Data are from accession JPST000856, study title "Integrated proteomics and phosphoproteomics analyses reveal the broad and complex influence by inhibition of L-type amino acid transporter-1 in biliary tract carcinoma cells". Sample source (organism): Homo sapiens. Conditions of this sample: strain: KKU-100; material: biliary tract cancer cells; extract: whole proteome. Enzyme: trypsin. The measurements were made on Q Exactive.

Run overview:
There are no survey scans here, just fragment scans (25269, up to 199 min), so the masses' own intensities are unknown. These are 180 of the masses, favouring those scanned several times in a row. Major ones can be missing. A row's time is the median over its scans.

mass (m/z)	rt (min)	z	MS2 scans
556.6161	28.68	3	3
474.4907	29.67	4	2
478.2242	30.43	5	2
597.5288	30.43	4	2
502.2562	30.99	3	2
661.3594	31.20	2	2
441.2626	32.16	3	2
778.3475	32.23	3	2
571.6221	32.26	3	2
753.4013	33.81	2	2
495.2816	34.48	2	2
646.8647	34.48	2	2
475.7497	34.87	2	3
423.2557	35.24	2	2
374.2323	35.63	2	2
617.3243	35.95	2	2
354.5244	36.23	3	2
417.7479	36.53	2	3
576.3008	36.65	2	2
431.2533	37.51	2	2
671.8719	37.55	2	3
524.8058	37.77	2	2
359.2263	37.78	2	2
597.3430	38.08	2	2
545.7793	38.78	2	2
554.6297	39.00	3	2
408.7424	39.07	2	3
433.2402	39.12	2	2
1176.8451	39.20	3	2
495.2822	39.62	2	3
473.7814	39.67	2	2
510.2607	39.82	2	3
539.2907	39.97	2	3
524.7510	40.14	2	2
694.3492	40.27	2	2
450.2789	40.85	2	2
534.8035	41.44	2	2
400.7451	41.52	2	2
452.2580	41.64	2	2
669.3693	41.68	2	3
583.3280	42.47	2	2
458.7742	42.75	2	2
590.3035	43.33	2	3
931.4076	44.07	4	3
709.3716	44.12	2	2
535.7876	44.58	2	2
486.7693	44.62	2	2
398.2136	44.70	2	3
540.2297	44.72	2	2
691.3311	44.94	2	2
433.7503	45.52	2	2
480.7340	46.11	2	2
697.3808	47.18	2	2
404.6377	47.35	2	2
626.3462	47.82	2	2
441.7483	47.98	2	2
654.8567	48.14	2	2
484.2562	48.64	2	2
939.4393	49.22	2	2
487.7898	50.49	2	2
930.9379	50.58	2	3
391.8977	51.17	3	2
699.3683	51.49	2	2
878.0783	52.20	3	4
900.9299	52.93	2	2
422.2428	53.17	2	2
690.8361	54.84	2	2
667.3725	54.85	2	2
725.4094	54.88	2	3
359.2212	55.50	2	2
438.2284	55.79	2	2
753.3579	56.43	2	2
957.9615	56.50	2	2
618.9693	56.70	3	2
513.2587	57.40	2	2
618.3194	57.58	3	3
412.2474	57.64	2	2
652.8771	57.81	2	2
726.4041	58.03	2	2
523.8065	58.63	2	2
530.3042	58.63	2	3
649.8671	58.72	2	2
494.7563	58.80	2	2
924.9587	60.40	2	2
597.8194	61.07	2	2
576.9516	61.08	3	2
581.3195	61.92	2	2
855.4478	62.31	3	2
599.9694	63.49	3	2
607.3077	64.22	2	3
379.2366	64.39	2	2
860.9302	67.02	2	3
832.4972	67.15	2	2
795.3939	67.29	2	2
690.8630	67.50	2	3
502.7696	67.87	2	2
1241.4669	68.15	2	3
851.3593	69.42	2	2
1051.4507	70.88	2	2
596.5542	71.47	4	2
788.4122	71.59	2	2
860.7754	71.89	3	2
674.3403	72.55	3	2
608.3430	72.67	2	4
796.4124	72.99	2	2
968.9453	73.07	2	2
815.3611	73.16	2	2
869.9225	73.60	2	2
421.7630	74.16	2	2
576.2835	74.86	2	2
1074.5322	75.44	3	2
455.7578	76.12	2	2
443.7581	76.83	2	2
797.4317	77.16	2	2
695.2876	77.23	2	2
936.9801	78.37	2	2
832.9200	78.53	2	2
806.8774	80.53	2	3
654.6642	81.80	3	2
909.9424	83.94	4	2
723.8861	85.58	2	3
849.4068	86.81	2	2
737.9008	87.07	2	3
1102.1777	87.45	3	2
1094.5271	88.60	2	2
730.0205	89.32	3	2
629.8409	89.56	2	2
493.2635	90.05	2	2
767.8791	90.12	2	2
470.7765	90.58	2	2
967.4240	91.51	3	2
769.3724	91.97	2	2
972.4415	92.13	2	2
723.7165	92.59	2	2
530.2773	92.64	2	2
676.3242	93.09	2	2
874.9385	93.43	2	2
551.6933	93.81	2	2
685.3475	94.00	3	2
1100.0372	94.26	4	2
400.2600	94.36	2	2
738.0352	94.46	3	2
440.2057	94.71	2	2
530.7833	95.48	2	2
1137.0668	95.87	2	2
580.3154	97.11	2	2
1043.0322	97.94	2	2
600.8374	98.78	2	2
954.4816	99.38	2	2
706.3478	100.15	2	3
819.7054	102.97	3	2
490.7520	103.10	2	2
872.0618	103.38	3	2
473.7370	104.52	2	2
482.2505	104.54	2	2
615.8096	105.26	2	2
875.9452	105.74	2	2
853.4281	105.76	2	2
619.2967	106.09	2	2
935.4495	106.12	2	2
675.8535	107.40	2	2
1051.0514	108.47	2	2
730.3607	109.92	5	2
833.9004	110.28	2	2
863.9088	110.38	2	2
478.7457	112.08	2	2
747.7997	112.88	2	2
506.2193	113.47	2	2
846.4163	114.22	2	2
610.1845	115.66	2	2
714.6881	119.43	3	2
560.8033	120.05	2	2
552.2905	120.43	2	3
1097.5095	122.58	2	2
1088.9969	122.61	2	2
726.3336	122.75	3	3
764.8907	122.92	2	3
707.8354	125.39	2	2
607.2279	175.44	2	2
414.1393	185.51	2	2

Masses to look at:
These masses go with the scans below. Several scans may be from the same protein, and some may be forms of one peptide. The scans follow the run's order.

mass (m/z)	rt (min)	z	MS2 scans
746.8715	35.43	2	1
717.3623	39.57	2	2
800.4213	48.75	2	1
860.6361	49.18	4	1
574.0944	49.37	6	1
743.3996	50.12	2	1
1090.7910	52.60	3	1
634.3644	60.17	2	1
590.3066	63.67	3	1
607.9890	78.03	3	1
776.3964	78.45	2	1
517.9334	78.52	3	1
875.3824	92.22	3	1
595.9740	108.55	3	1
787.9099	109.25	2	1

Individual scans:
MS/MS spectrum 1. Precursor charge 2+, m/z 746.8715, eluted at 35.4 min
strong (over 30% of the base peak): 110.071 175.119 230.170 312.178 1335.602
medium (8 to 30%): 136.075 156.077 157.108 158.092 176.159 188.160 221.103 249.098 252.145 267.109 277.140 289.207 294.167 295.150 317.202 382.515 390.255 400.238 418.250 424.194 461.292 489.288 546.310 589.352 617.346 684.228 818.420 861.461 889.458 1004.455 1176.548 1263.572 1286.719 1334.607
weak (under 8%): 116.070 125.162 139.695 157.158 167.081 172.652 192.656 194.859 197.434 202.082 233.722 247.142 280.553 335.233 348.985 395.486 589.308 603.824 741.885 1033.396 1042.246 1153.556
Likeliest peptide: (tmt)-STAGASGGAYEHR (confidence 99%)
Peak annotations:
* 175.12 = y_1
* 312.18 = y_2
* 1004.46 = y_10
* 1176.55 = y_12
* 317.20 = b_1
* 418.25 = b_2
* 489.29 = b_3
* 546.31 = b_4
* 617.35 = b_5
* 818.42 = b_8
* 889.46 = b_9
* 157.11 = y_1-H2O
* 158.09 = y_1-NH3
* 294.17 = y_2-H2O
* 295.15 = y_2-NH3
* 424.19 = y_3-NH3
* 400.24 = b_2-H2O
* 289.21 = a_1
* 390.26 = a_2
* 461.29 = a_3
* 589.35 = a_5
* 861.46 = a_9
* 202.08 = SGG internal
* 249.10 = EH-H2O internal
* 267.11 = EH internal
* 110.07 = imm. H
* 136.08 = imm. Y
* 230.17 = intact tag

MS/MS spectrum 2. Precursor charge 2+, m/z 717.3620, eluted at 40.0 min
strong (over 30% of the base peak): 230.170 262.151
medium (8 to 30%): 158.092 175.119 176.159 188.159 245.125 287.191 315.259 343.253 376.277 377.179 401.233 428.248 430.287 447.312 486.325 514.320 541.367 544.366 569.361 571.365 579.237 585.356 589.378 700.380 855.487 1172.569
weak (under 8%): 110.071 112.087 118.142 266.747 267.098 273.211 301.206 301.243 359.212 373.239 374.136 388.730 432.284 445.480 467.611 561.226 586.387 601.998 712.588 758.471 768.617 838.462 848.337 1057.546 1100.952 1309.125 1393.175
Likeliest peptide: (tmt)-ISRPGDSDDSR (confidence 99%)
Peak annotations:
* 175.12 = y_1
* 262.15 = y_2
* 377.18 = y_3
* 579.24 = y_5
* 848.34 = y_8
* 343.25 = b_1
* 430.29 = b_2
* 586.39 = b_3
* 855.49 = b_6
* 428.25 = b_6^2+
* 1057.55 = b_8
* 1172.57 = b_9
* 158.09 = y_1-NH3
* 245.13 = y_2-NH3
* 561.23 = y_5-H2O
* 569.36 = b_3-NH3
* 838.46 = b_6-NH3
* 315.26 = a_1
* 112.09 = imm. R-NH3
* 230.17 = intact tag

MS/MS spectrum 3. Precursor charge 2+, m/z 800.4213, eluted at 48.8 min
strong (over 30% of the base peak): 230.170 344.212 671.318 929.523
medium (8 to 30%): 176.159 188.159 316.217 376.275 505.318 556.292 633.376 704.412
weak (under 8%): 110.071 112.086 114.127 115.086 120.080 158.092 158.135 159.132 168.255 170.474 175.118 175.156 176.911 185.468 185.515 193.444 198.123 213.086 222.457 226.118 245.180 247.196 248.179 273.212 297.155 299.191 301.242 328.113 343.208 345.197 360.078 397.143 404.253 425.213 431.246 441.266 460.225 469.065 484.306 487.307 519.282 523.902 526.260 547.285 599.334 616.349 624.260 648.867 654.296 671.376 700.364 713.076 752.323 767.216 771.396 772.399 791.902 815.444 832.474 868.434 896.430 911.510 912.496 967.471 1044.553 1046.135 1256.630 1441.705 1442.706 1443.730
Likeliest peptide: (tmt)-NPDDPQAQEK(tmt) (confidence 99%)
Peak annotations:
* 376.28 = y_1
* 505.32 = y_2
* 633.38 = y_3
* 704.41 = y_4
* 832.47 = y_5
* 929.52 = y_6
* 1044.55 = y_7
* 1256.63 = y_9
* 344.21 = b_1
* 441.27 = b_2
* 556.29 = b_3
* 671.32 = b_4
* 896.43 = b_6
* 967.47 = b_7
* 487.31 = y_2-H2O
* 616.35 = y_3-NH3
* 815.44 = y_5-NH3
* 911.51 = y_6-H2O
* 912.50 = y_6-NH3
* 654.30 = b_4-NH3
* 316.22 = a_1
* 868.43 = a_6
* 791.90 = precursor-NH3^2+
* 198.12 = PQ-CO internal
* 213.09 = PD internal
* 226.12 = PQ internal
* 297.16 = PQA internal
* 328.11 = PDD internal
* 425.21 = PQAQ internal
* 624.26 = PDDPQA internal
* 230.17 = intact tag

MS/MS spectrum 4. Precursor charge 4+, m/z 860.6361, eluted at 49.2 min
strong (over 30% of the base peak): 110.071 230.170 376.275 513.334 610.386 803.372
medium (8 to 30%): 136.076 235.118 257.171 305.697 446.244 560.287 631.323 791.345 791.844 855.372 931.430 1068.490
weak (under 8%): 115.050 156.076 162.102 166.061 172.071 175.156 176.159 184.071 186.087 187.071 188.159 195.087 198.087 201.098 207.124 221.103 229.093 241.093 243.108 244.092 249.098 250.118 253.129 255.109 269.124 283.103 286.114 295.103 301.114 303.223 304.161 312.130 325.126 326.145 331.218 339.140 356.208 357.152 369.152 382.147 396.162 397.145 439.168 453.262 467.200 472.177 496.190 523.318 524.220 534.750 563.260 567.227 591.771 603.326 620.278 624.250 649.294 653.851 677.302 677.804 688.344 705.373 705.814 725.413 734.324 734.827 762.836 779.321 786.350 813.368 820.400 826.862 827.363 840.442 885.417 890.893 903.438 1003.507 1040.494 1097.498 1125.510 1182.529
Likeliest peptide: (tmt)-TDNAGDQHGGGGGGGGGAGAAGGGGGGENYDDPHK(tmt) (confidence 99%)
Peak annotations:
* 376.28 = y_1
* 513.33 = y_2
* 257.17 = y_2^2+
* 610.39 = y_3
* 305.70 = y_3^2+
* 725.41 = y_4
* 840.44 = y_5
* 1003.51 = y_6
* 331.22 = b_1
* 446.24 = b_2
* 560.29 = b_3
* 631.32 = b_4
* 688.34 = b_5
* 803.37 = b_6
* 931.43 = b_7
* 1068.49 = b_8
* 534.75 = b_8^2+
* 1125.51 = b_9
* 563.26 = b_9^2+
* 1182.53 = b_10
* 591.77 = b_10^2+
* 620.28 = b_11^2+
* 677.30 = b_13^2+
* 705.81 = b_14^2+
* 734.32 = b_15^2+
* 762.84 = b_16^2+
* 791.35 = b_17^2+
* 826.86 = b_18^2+
* 855.37 = b_19^2+
* 890.89 = b_20^2+
* 786.35 = b_6-NH3
* 303.22 = a_1
* 603.33 = a_4
* 903.44 = a_7
* 1040.49 = a_8
* 115.05 = GG internal
* 172.07 = GGG internal
* 186.09 = NA internal
* 187.07 = GE internal
* 195.09 = HG internal
* 207.12 = PH-CO internal
* 229.09 = GGGG internal
* 235.12 = PH internal
* 243.11 = NAG internal
* 244.09 = DQ internal
* 301.11 = DNA internal
* 110.07 = imm. H
* 136.08 = imm. Y
* 230.17 = intact tag
* 677.80 = b_13^2+ iso1
* 734.83 = b_15^2+ iso1
* 791.84 = b_17^2+ iso1

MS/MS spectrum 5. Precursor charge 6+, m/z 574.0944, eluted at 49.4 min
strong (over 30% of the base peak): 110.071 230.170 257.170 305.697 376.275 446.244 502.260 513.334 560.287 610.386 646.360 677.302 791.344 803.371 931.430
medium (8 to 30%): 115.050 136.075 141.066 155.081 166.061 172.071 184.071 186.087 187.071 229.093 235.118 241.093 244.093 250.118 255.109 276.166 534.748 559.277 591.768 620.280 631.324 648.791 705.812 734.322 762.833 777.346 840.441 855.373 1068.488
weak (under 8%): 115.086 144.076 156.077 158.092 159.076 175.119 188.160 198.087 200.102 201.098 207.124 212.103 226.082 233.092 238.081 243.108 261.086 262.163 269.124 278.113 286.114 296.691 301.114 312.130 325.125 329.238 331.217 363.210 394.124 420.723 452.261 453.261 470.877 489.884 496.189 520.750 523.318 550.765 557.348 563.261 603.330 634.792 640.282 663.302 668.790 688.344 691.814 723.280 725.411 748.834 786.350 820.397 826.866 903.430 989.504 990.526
The same neutral mass as scan 4, at another charge and at about the same time. Shared peaks include that scan's b_19^2+, y_1, y_2, y_2^2+, y_3, y_3^2+, y_4 and y_5.
Likeliest peptide: (tmt)-TDNAGDQHGGGGGGGGGAGAAGGGGGGENYDDPHK(tmt) (confidence 99%)
Peak annotations:
* 376.28 = y_1
* 513.33 = y_2
* 257.17 = y_2^2+
* 610.39 = y_3
* 305.70 = y_3^2+
* 725.41 = y_4
* 363.21 = y_4^2+
* 840.44 = y_5
* 420.72 = y_5^2+
* 502.26 = y_6^2+
* 559.28 = y_7^2+
* 331.22 = b_1
* 446.24 = b_2
* 560.29 = b_3
* 631.32 = b_4
* 688.34 = b_5
* 803.37 = b_6
* 931.43 = b_7
* 1068.49 = b_8
* 534.75 = b_8^2+
* 563.26 = b_9^2+
* 591.77 = b_10^2+
* 620.28 = b_11^2+
* 648.79 = b_12^2+
* 677.30 = b_13^2+
* 705.81 = b_14^2+
* 734.32 = b_15^2+
* 762.83 = b_16^2+
* 791.34 = b_17^2+
* 826.87 = b_18^2+
* 855.37 = b_19^2+
* 550.77 = y_7-NH3^2+
* 786.35 = b_6-NH3
* 640.28 = b_12-NH3^2+
* 668.79 = b_13-NH3^2+
* 603.33 = a_4
* 903.43 = a_7
* 115.05 = GG internal
* 158.09 = NA-CO internal
* 159.08 = GE-CO internal
* 172.07 = GGG internal
* 186.09 = NA internal
* 187.07 = GE internal
* 200.10 = AGA internal
* 207.12 = PH-CO internal
* 229.09 = GGGG internal
* 235.12 = PH internal
* 243.11 = NAG internal
* 244.09 = DQ internal
* 250.12 = NY-CO internal
* 278.11 = NY internal
* 301.11 = DNA internal
* 394.12 = YDD internal
* 110.07 = imm. H
* 136.08 = imm. Y
* 230.17 = intact tag

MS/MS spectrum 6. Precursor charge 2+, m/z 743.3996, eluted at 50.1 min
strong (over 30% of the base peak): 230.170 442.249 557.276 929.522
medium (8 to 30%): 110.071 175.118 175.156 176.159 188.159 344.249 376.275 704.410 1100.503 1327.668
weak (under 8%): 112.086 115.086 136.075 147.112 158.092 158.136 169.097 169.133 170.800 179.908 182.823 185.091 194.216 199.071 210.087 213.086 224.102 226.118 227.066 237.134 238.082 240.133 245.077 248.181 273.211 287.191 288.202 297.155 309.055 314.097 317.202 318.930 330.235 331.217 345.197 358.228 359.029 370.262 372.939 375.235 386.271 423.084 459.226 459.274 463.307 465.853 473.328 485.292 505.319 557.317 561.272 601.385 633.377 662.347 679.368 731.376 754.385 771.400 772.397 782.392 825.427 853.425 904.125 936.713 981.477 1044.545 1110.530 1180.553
Against scan 3, the neutral mass is about 114.04 Da lighter. The peaks in common include that scan's y_1, y_2, y_3, y_4, y_6 and y_7. Moved by the same mass: that scan's b_3 to 442.25 (b_2 here), b_4 to 557.28 (b_3 here), b_6 to 782.39 (b_5 here), b_7 to 853.43 (b_6 here).
Likeliest peptide: (tmt)-PDDPQAQEK(tmt) (confidence 99%)
Peak annotations:
* 376.28 = y_1
* 505.32 = y_2
* 633.38 = y_3
* 704.41 = y_4
* 929.52 = y_6
* 1044.55 = y_7
* 442.25 = b_2
* 557.28 = b_3
* 782.39 = b_5
* 853.43 = b_6
* 981.48 = b_7
* 1110.53 = b_8
* 825.43 = a_6
* 297.16 = PQA internal
* 230.17 = intact tag

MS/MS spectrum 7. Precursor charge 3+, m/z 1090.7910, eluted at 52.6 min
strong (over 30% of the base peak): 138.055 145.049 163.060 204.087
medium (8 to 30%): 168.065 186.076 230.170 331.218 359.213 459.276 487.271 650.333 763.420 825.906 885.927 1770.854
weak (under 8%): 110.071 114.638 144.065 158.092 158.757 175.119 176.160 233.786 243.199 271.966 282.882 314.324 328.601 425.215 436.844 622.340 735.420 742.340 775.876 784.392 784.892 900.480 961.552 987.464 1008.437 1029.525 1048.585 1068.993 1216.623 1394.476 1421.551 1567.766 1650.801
Likeliest peptide: (tmt)-EQYIHEN(HexNAc2Hex8)YSR (confidence 90%)
Peak annotations:
* 175.12 = y_1
* 425.22 = y_3
* 359.21 = b_1
* 487.27 = b_2
* 650.33 = b_3
* 763.42 = b_4
* 900.48 = b_5
* 1029.53 = b_6
* 158.09 = y_1-NH3
* 331.22 = a_1
* 459.28 = a_2
* 622.34 = a_3
* 735.42 = a_4
* 138.06 = HexNAc fragment
* 144.07 = HexNAc fragment
* 168.07 = HexNAc-2H2O
* 186.08 = HexNAc-H2O
* 204.09 = HexNAc
* 784.39 = Y0^2+
* 885.93 = Y1^2+
* 987.46 = Y2^2+
* 1567.77 = Y0
* 1770.85 = Y1
* 110.07 = imm. H
* 230.17 = intact tag
* 784.89 = Y0^2+ iso1

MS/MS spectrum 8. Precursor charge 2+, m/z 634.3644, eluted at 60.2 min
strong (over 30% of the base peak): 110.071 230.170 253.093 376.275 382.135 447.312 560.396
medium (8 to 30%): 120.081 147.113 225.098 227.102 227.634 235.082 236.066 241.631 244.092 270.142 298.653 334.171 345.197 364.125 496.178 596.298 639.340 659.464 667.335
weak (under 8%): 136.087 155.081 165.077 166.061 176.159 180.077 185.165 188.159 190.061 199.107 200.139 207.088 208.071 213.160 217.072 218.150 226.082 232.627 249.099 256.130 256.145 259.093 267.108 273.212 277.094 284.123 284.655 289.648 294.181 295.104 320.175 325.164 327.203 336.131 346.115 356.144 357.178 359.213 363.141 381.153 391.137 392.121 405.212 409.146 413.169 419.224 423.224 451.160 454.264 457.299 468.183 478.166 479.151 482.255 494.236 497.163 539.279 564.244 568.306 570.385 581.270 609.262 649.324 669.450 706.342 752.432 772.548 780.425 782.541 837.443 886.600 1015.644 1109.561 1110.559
Likeliest peptide: DHENIVIAK(tmt) (confidence 99%)
Peak annotations:
* 376.28 = y_1
* 447.31 = y_2
* 560.40 = y_3
* 659.46 = y_4
* 772.55 = y_5
* 253.09 = b_2
* 382.14 = b_3
* 496.18 = b_4
* 609.26 = b_5
* 235.08 = b_2-H2O
* 364.13 = b_3-H2O
* 478.17 = b_4-H2O
* 479.15 = b_4-NH3
* 225.10 = a_2
* 468.18 = a_4
* 581.27 = a_5
* 185.17 = IV-CO internal
* 213.16 = IV internal
* 226.08 = EN-H2O internal
* 244.09 = EN internal
* 249.10 = HE-H2O internal
* 267.11 = HE internal
* 327.20 = NIV internal
* 357.18 = ENI internal
* 363.14 = HEN-H2O internal
* 381.15 = HEN internal
* 494.24 = HENI internal
* 110.07 = imm. H
* 230.17 = intact tag

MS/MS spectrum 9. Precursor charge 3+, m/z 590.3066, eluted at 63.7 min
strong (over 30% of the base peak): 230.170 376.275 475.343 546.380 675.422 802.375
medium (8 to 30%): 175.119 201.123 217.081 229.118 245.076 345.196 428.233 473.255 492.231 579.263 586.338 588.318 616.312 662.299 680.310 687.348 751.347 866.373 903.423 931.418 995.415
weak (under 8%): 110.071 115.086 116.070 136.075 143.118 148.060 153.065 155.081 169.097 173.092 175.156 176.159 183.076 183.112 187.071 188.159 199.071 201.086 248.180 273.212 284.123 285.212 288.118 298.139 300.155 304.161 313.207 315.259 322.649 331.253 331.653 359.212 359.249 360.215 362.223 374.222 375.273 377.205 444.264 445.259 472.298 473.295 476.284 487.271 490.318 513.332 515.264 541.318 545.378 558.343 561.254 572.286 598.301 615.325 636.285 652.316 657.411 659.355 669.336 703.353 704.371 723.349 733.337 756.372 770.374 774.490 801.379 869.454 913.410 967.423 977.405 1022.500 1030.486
Likeliest peptide: (tmt)-M(ox)DSTAN(deam)EVEAVK(tmt) (confidence 99%)
Peak annotations:
* 376.28 = y_1
* 475.34 = y_2
* 546.38 = y_3
* 675.42 = y_4
* 774.49 = y_5
* 377.21 = b_1
* 492.23 = b_2
* 579.26 = b_3
* 680.31 = b_4
* 751.35 = b_5
* 866.37 = b_6
* 995.42 = b_7
* 359.25 = y_1-NH3
* 657.41 = y_4-H2O
* 428.23 = b_2-CH4SO
* 515.26 = b_3-CH4SO
* 561.25 = b_3-H2O
* 616.31 = b_4-CH4SO
* 662.30 = b_4-H2O
* 687.35 = b_5-CH4SO
* 733.34 = b_5-H2O
* 802.38 = b_6-CH4SO
* 931.42 = b_7-CH4SO
* 977.41 = b_7-H2O
* 1030.49 = b_8-CH4SO
* 652.32 = a_4
* 723.35 = a_5
* 967.42 = a_7
* 155.08 = TA-H2O internal
* 173.09 = TA internal
* 183.08 = EA-H2O internal
* 187.07 = AN(deam) internal
* 201.09 = EA internal
* 201.12 = EV-CO internal
* 217.08 = N(deam)E-CO internal
* 229.12 = EV internal
* 245.08 = N(deam)E internal
* 288.12 = TAN(deam) internal
* 300.16 = VEA internal
* 230.17 = intact tag

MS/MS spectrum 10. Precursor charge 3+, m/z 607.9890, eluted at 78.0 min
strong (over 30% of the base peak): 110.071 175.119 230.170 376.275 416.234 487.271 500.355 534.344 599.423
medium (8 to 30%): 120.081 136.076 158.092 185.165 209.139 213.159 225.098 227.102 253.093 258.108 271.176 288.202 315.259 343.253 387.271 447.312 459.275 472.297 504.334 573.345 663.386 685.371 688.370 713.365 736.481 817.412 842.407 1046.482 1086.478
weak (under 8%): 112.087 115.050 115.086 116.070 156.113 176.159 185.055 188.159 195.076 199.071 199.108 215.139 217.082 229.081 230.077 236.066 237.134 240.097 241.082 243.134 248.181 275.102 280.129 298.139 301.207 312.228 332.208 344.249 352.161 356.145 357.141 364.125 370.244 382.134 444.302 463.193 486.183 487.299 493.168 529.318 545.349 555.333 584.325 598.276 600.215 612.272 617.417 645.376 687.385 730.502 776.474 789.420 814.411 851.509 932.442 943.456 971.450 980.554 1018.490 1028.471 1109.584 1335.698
Likeliest peptide: (tmt)-ADAPEEEDHVLVLR (confidence 99%)
Peak annotations:
* 175.12 = y_1
* 288.20 = y_2
* 387.27 = y_3
* 500.36 = y_4
* 599.42 = y_5
* 736.48 = y_6
* 851.51 = y_7
* 980.55 = y_8
* 1109.58 = y_9
* 1335.70 = y_11
* 301.21 = b_1
* 416.23 = b_2
* 487.27 = b_3
* 584.33 = b_4
* 713.37 = b_5
* 842.41 = b_6
* 971.45 = b_7
* 1086.48 = b_8
* 612.27 = b_9^2+
* 158.09 = y_1-NH3
* 271.18 = y_2-NH3
* 370.24 = y_3-NH3
* 459.28 = a_3
* 685.37 = a_5
* 814.41 = a_6
* 943.46 = a_7
* 185.17 = VL-CO internal
* 199.11 = PE-CO internal
* 209.14 = HV-CO internal
* 213.16 = VL internal
* 225.10 = DH-CO internal
* 227.10 = PE internal
* 237.13 = HV internal
* 253.09 = DH internal
* 280.13 = APE-H2O internal
* 298.14 = APE internal
* 312.23 = VLV internal
* 352.16 = DHV internal
* 356.15 = PEE internal
* 364.13 = EDH-H2O internal
* 382.13 = EDH internal
* 600.22 = PEEED internal
* 110.07 = imm. H
* 112.09 = imm. R-NH3
* 230.17 = intact tag

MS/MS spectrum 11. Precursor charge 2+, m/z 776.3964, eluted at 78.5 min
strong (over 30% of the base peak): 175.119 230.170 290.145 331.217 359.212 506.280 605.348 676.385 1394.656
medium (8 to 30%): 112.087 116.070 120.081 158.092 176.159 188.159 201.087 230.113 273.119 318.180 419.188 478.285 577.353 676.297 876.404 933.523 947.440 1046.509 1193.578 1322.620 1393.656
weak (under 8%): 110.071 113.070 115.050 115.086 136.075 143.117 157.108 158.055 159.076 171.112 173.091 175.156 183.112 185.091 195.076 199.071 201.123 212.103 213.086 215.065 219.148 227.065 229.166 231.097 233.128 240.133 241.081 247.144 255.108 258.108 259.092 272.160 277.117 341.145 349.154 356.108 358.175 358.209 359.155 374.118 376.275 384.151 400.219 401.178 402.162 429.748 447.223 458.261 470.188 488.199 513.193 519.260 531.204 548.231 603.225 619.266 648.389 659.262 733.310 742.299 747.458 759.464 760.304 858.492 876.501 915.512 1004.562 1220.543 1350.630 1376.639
Likeliest peptide: (tmt)-EFVAVTGAEEDR (confidence 99%)
Peak annotations:
* 175.12 = y_1
* 290.15 = y_2
* 419.19 = y_3
* 548.23 = y_4
* 619.27 = y_5
* 876.40 = y_8
* 947.44 = y_9
* 1046.51 = y_10
* 1193.58 = y_11
* 359.21 = b_1
* 506.28 = b_2
* 605.35 = b_3
* 676.39 = b_4
* 876.50 = b_6
* 933.52 = b_7
* 1004.56 = b_8
* 157.11 = y_1-H2O
* 158.09 = y_1-NH3
* 273.12 = y_2-NH3
* 401.18 = y_3-H2O
* 402.16 = y_3-NH3
* 531.20 = y_4-NH3
* 659.26 = y_6-NH3
* 760.30 = y_7-NH3
* 858.49 = b_6-H2O
* 915.51 = b_7-H2O
* 331.22 = a_1
* 478.29 = a_2
* 577.35 = a_3
* 648.39 = a_4
* 143.12 = VA-CO internal
* 159.08 = TG internal
* 171.11 = VA internal
* 173.09 = AE-CO internal
* 183.11 = VT-H2O internal
* 201.09 = AE internal
* 201.12 = VT internal
* 212.10 = TGA-H2O internal
* 219.15 = FV-CO internal
* 230.11 = TGA internal
* 231.10 = EE-CO internal
* 241.08 = EE-H2O internal
* 247.14 = FV internal
* 258.11 = GAE internal
* 259.09 = EE internal
* 272.16 = AVT internal
* 318.18 = FVA internal
* 356.11 = EED-H2O internal
* 359.16 = TGAE internal
* 374.12 = EED internal
* 112.09 = imm. R-NH3
* 120.08 = imm. F
* 230.17 = intact tag

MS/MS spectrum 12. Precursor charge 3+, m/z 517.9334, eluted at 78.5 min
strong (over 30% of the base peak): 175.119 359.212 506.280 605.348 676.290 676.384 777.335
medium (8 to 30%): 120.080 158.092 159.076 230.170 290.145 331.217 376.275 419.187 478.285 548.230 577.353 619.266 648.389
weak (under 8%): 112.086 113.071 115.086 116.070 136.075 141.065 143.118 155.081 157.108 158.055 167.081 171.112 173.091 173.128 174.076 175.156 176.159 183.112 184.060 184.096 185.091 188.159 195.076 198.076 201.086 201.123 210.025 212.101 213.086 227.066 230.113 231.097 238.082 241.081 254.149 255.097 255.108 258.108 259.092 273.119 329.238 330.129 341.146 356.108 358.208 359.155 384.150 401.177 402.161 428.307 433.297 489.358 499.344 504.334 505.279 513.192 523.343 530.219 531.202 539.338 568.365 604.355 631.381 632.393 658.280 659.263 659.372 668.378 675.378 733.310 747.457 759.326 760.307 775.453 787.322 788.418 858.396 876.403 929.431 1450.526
The same neutral mass as scan 11, at another charge and at about the same time. Shared peaks include that scan's b_3, b_4, y_1, y_2, y_3, y_4, y_5 and y_8.
Likeliest peptide: (tmt)-EFVAVTGAEEDR (confidence 99%)
Peak annotations:
* 175.12 = y_1
* 290.15 = y_2
* 419.19 = y_3
* 548.23 = y_4
* 619.27 = y_5
* 676.29 = y_6
* 777.34 = y_7
* 876.40 = y_8
* 359.21 = b_1
* 506.28 = b_2
* 605.35 = b_3
* 676.38 = b_4
* 775.45 = b_5
* 157.11 = y_1-H2O
* 158.09 = y_1-NH3
* 273.12 = y_2-NH3
* 401.18 = y_3-H2O
* 402.16 = y_3-NH3
* 530.22 = y_4-H2O
* 531.20 = y_4-NH3
* 658.28 = y_6-H2O
* 659.26 = y_6-NH3
* 759.33 = y_7-H2O
* 760.31 = y_7-NH3
* 858.40 = y_8-H2O
* 929.43 = y_9-H2O
* 331.22 = a_1
* 478.29 = a_2
* 577.35 = a_3
* 648.39 = a_4
* 747.46 = a_5
* 141.07 = TG-H2O internal
* 143.12 = VA-CO internal
* 159.08 = TG internal
* 171.11 = VA internal
* 173.09 = AE-CO internal
* 173.13 = VT-CO internal
* 183.11 = VT-H2O internal
* 201.09 = AE internal
* 201.12 = VT internal
* 212.10 = TGA-H2O internal
* 230.11 = TGA internal
* 231.10 = EE-CO internal
* 241.08 = EE-H2O internal
* 258.11 = GAE internal
* 259.09 = EE internal
* 330.13 = AEE internal
* 359.16 = TGAE internal
* 112.09 = imm. R-NH3
* 120.08 = imm. F
* 230.17 = intact tag

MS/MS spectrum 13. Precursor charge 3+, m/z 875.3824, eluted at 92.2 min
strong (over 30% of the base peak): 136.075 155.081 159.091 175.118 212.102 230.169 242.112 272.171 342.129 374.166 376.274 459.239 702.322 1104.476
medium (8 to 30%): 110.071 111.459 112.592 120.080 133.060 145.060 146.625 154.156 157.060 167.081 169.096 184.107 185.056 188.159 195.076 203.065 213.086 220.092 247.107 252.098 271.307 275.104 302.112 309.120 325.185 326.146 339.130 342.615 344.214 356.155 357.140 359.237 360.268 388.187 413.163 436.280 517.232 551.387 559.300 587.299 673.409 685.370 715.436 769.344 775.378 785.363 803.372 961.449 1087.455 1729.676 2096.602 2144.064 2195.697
Likeliest peptide: (tmt)-NDQDTWDYTNPNLSGQGDPGSN (confidence 90%)
Peak annotations:
* 133.06 = y_1
* 220.09 = y_2
* 374.17 = y_4
* 344.21 = b_1
* 459.24 = b_2
* 587.30 = b_3
* 702.32 = b_4
* 803.37 = b_5
* 1104.48 = b_7
* 203.07 = y_2-NH3
* 356.16 = y_4-H2O
* 357.14 = y_4-NH3
* 785.36 = b_5-H2O
* 1087.46 = b_7-NH3
* 559.30 = a_3
* 775.38 = a_5
* 242.11 = PGS internal
* 325.19 = PNL internal
* 326.15 = NPN internal
* 136.08 = imm. Y
* 159.09 = imm. W
* 230.17 = intact tag

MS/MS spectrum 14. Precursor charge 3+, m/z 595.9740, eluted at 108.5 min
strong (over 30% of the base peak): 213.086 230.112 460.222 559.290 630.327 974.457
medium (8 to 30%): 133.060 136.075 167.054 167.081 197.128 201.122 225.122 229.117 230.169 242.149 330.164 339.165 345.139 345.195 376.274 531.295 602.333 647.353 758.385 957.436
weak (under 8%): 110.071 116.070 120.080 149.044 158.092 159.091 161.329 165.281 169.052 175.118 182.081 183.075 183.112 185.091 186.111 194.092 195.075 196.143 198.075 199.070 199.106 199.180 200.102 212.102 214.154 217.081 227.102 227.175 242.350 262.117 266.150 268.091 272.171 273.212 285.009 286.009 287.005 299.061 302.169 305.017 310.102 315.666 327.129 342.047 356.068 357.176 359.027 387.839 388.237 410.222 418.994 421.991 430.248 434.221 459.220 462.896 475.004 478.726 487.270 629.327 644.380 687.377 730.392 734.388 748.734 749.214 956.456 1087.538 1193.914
Likeliest peptide: (tmt)-DDVAQTDLLQIDPN (confidence 99%)
Peak annotations:
* 133.06 = y_1
* 230.11 = y_2
* 345.14 = y_3
* 345.20 = b_1
* 460.22 = b_2
* 559.29 = b_3
* 630.33 = b_4
* 758.39 = b_5
* 974.46 = b_7
* 1087.54 = b_8
* 212.10 = y_2-H2O
* 213.09 = y_2-NH3
* 327.13 = y_3-H2O
* 956.46 = b_7-H2O
* 957.44 = b_7-NH3
* 531.30 = a_3
* 602.33 = a_4
* 730.39 = a_5
* 199.07 = TD-H2O internal
* 199.18 = LL-CO internal
* 200.10 = AQ internal
* 201.12 = DL-CO internal
* 214.15 = LQ-CO internal
* 217.08 = TD internal
* 227.18 = LL internal
* 229.12 = DL internal
* 242.15 = LQ internal
* 330.16 = TDL internal
* 357.18 = QID internal
* 230.17 = intact tag

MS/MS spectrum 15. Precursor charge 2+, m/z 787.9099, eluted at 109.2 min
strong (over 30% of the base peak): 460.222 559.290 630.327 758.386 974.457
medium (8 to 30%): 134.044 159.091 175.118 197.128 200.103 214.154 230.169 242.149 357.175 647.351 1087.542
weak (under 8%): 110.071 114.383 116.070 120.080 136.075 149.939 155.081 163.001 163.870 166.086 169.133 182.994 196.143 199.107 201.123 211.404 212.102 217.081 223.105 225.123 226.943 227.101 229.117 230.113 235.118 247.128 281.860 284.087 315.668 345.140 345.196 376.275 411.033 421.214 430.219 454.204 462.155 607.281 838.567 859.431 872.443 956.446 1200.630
Relative to scan 14, the neutral mass is about 211.09 Da lighter. Recurring here: that scan's b_1, b_2, b_3, b_4, b_5, b_7 and b_8. Moved by the same mass: that scan's y_3 to 134.04 (y_1 here).
Likeliest peptide: (tmt)-DDVAQTDLLQID (confidence 99%)
Peak annotations:
* 134.04 = y_1
* 247.13 = y_2
* 345.20 = b_1
* 460.22 = b_2
* 559.29 = b_3
* 630.33 = b_4
* 758.39 = b_5
* 859.43 = b_6
* 974.46 = b_7
* 1087.54 = b_8
* 1200.63 = b_9
* 229.12 = y_2-H2O
* 357.18 = y_3-H2O
* 956.45 = b_7-H2O
* 200.10 = AQ internal
* 212.10 = QT-H2O internal
* 214.15 = LQ-CO internal
* 217.08 = TD internal
* 230.11 = QT internal
* 242.15 = LQ internal
* 345.14 = QTD internal
* 230.17 = intact tag

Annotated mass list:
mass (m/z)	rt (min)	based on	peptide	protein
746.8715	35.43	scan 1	(tmt)-STAGASGGAYEHR	HNRNPH1
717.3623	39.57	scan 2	(tmt)-ISRPGDSDDSR	HNRNPL
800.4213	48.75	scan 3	(tmt)-NPDDPQAQEK(tmt)	DNAJB11
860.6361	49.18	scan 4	(tmt)-TDNAGDQHGGGGGGGGGAGAAGGGGGGENYDDPHK(tmt)	HNRNPL
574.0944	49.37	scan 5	(tmt)-TDNAGDQHGGGGGGGGGAGAAGGGGGGENYDDPHK(tmt)	HNRNPL
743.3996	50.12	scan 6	(tmt)-PDDPQAQEK(tmt)	DNAJB11
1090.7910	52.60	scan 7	(tmt)-EQYIHEN(HexNAc2Hex8)YSR	PLOD3
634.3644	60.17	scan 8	DHENIVIAK(tmt)	P4HB
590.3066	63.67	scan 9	(tmt)-M(ox)DSTAN(deam)EVEAVK(tmt)	P4HB
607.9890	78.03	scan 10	(tmt)-ADAPEEEDHVLVLR	P4HB
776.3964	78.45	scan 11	(tmt)-EFVAVTGAEEDR	NSFL1C
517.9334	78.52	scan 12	(tmt)-EFVAVTGAEEDR	NSFL1C
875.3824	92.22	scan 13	(tmt)-NDQDTWDYTNPNLSGQGDPGSN	HNRNPL
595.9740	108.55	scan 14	(tmt)-DDVAQTDLLQIDPN	SLC3A2
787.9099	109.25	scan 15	(tmt)-DDVAQTDLLQID	SLC3A2

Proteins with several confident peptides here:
- Scans 2, 4, 5 and 13: 3 peptides of Heterogeneous nuclear ribonucleoprotein L (HNRNPL, P14866). These scans cover residues 63-97, 179-189 and 278-299 of its 589 residues.
- Scans 3 and 6: 2 peptides of DnaJ homolog subfamily B member 11 (DNAJB11, Q9UBS4). These scans cover residues 57-66 of its 358 residues.
- Scans 8, 9 and 10: 3 peptides of Protein disulfide-isomerase (P4HB, P07237). These scans cover residues 17-30 and 416-436 of its 508 residues.
- Scans 14 and 15: 2 peptides of Amino acid transporter heavy chain SLC3A2 (SLC3A2, P08195). These scans cover residues 270-283 of its 630 residues.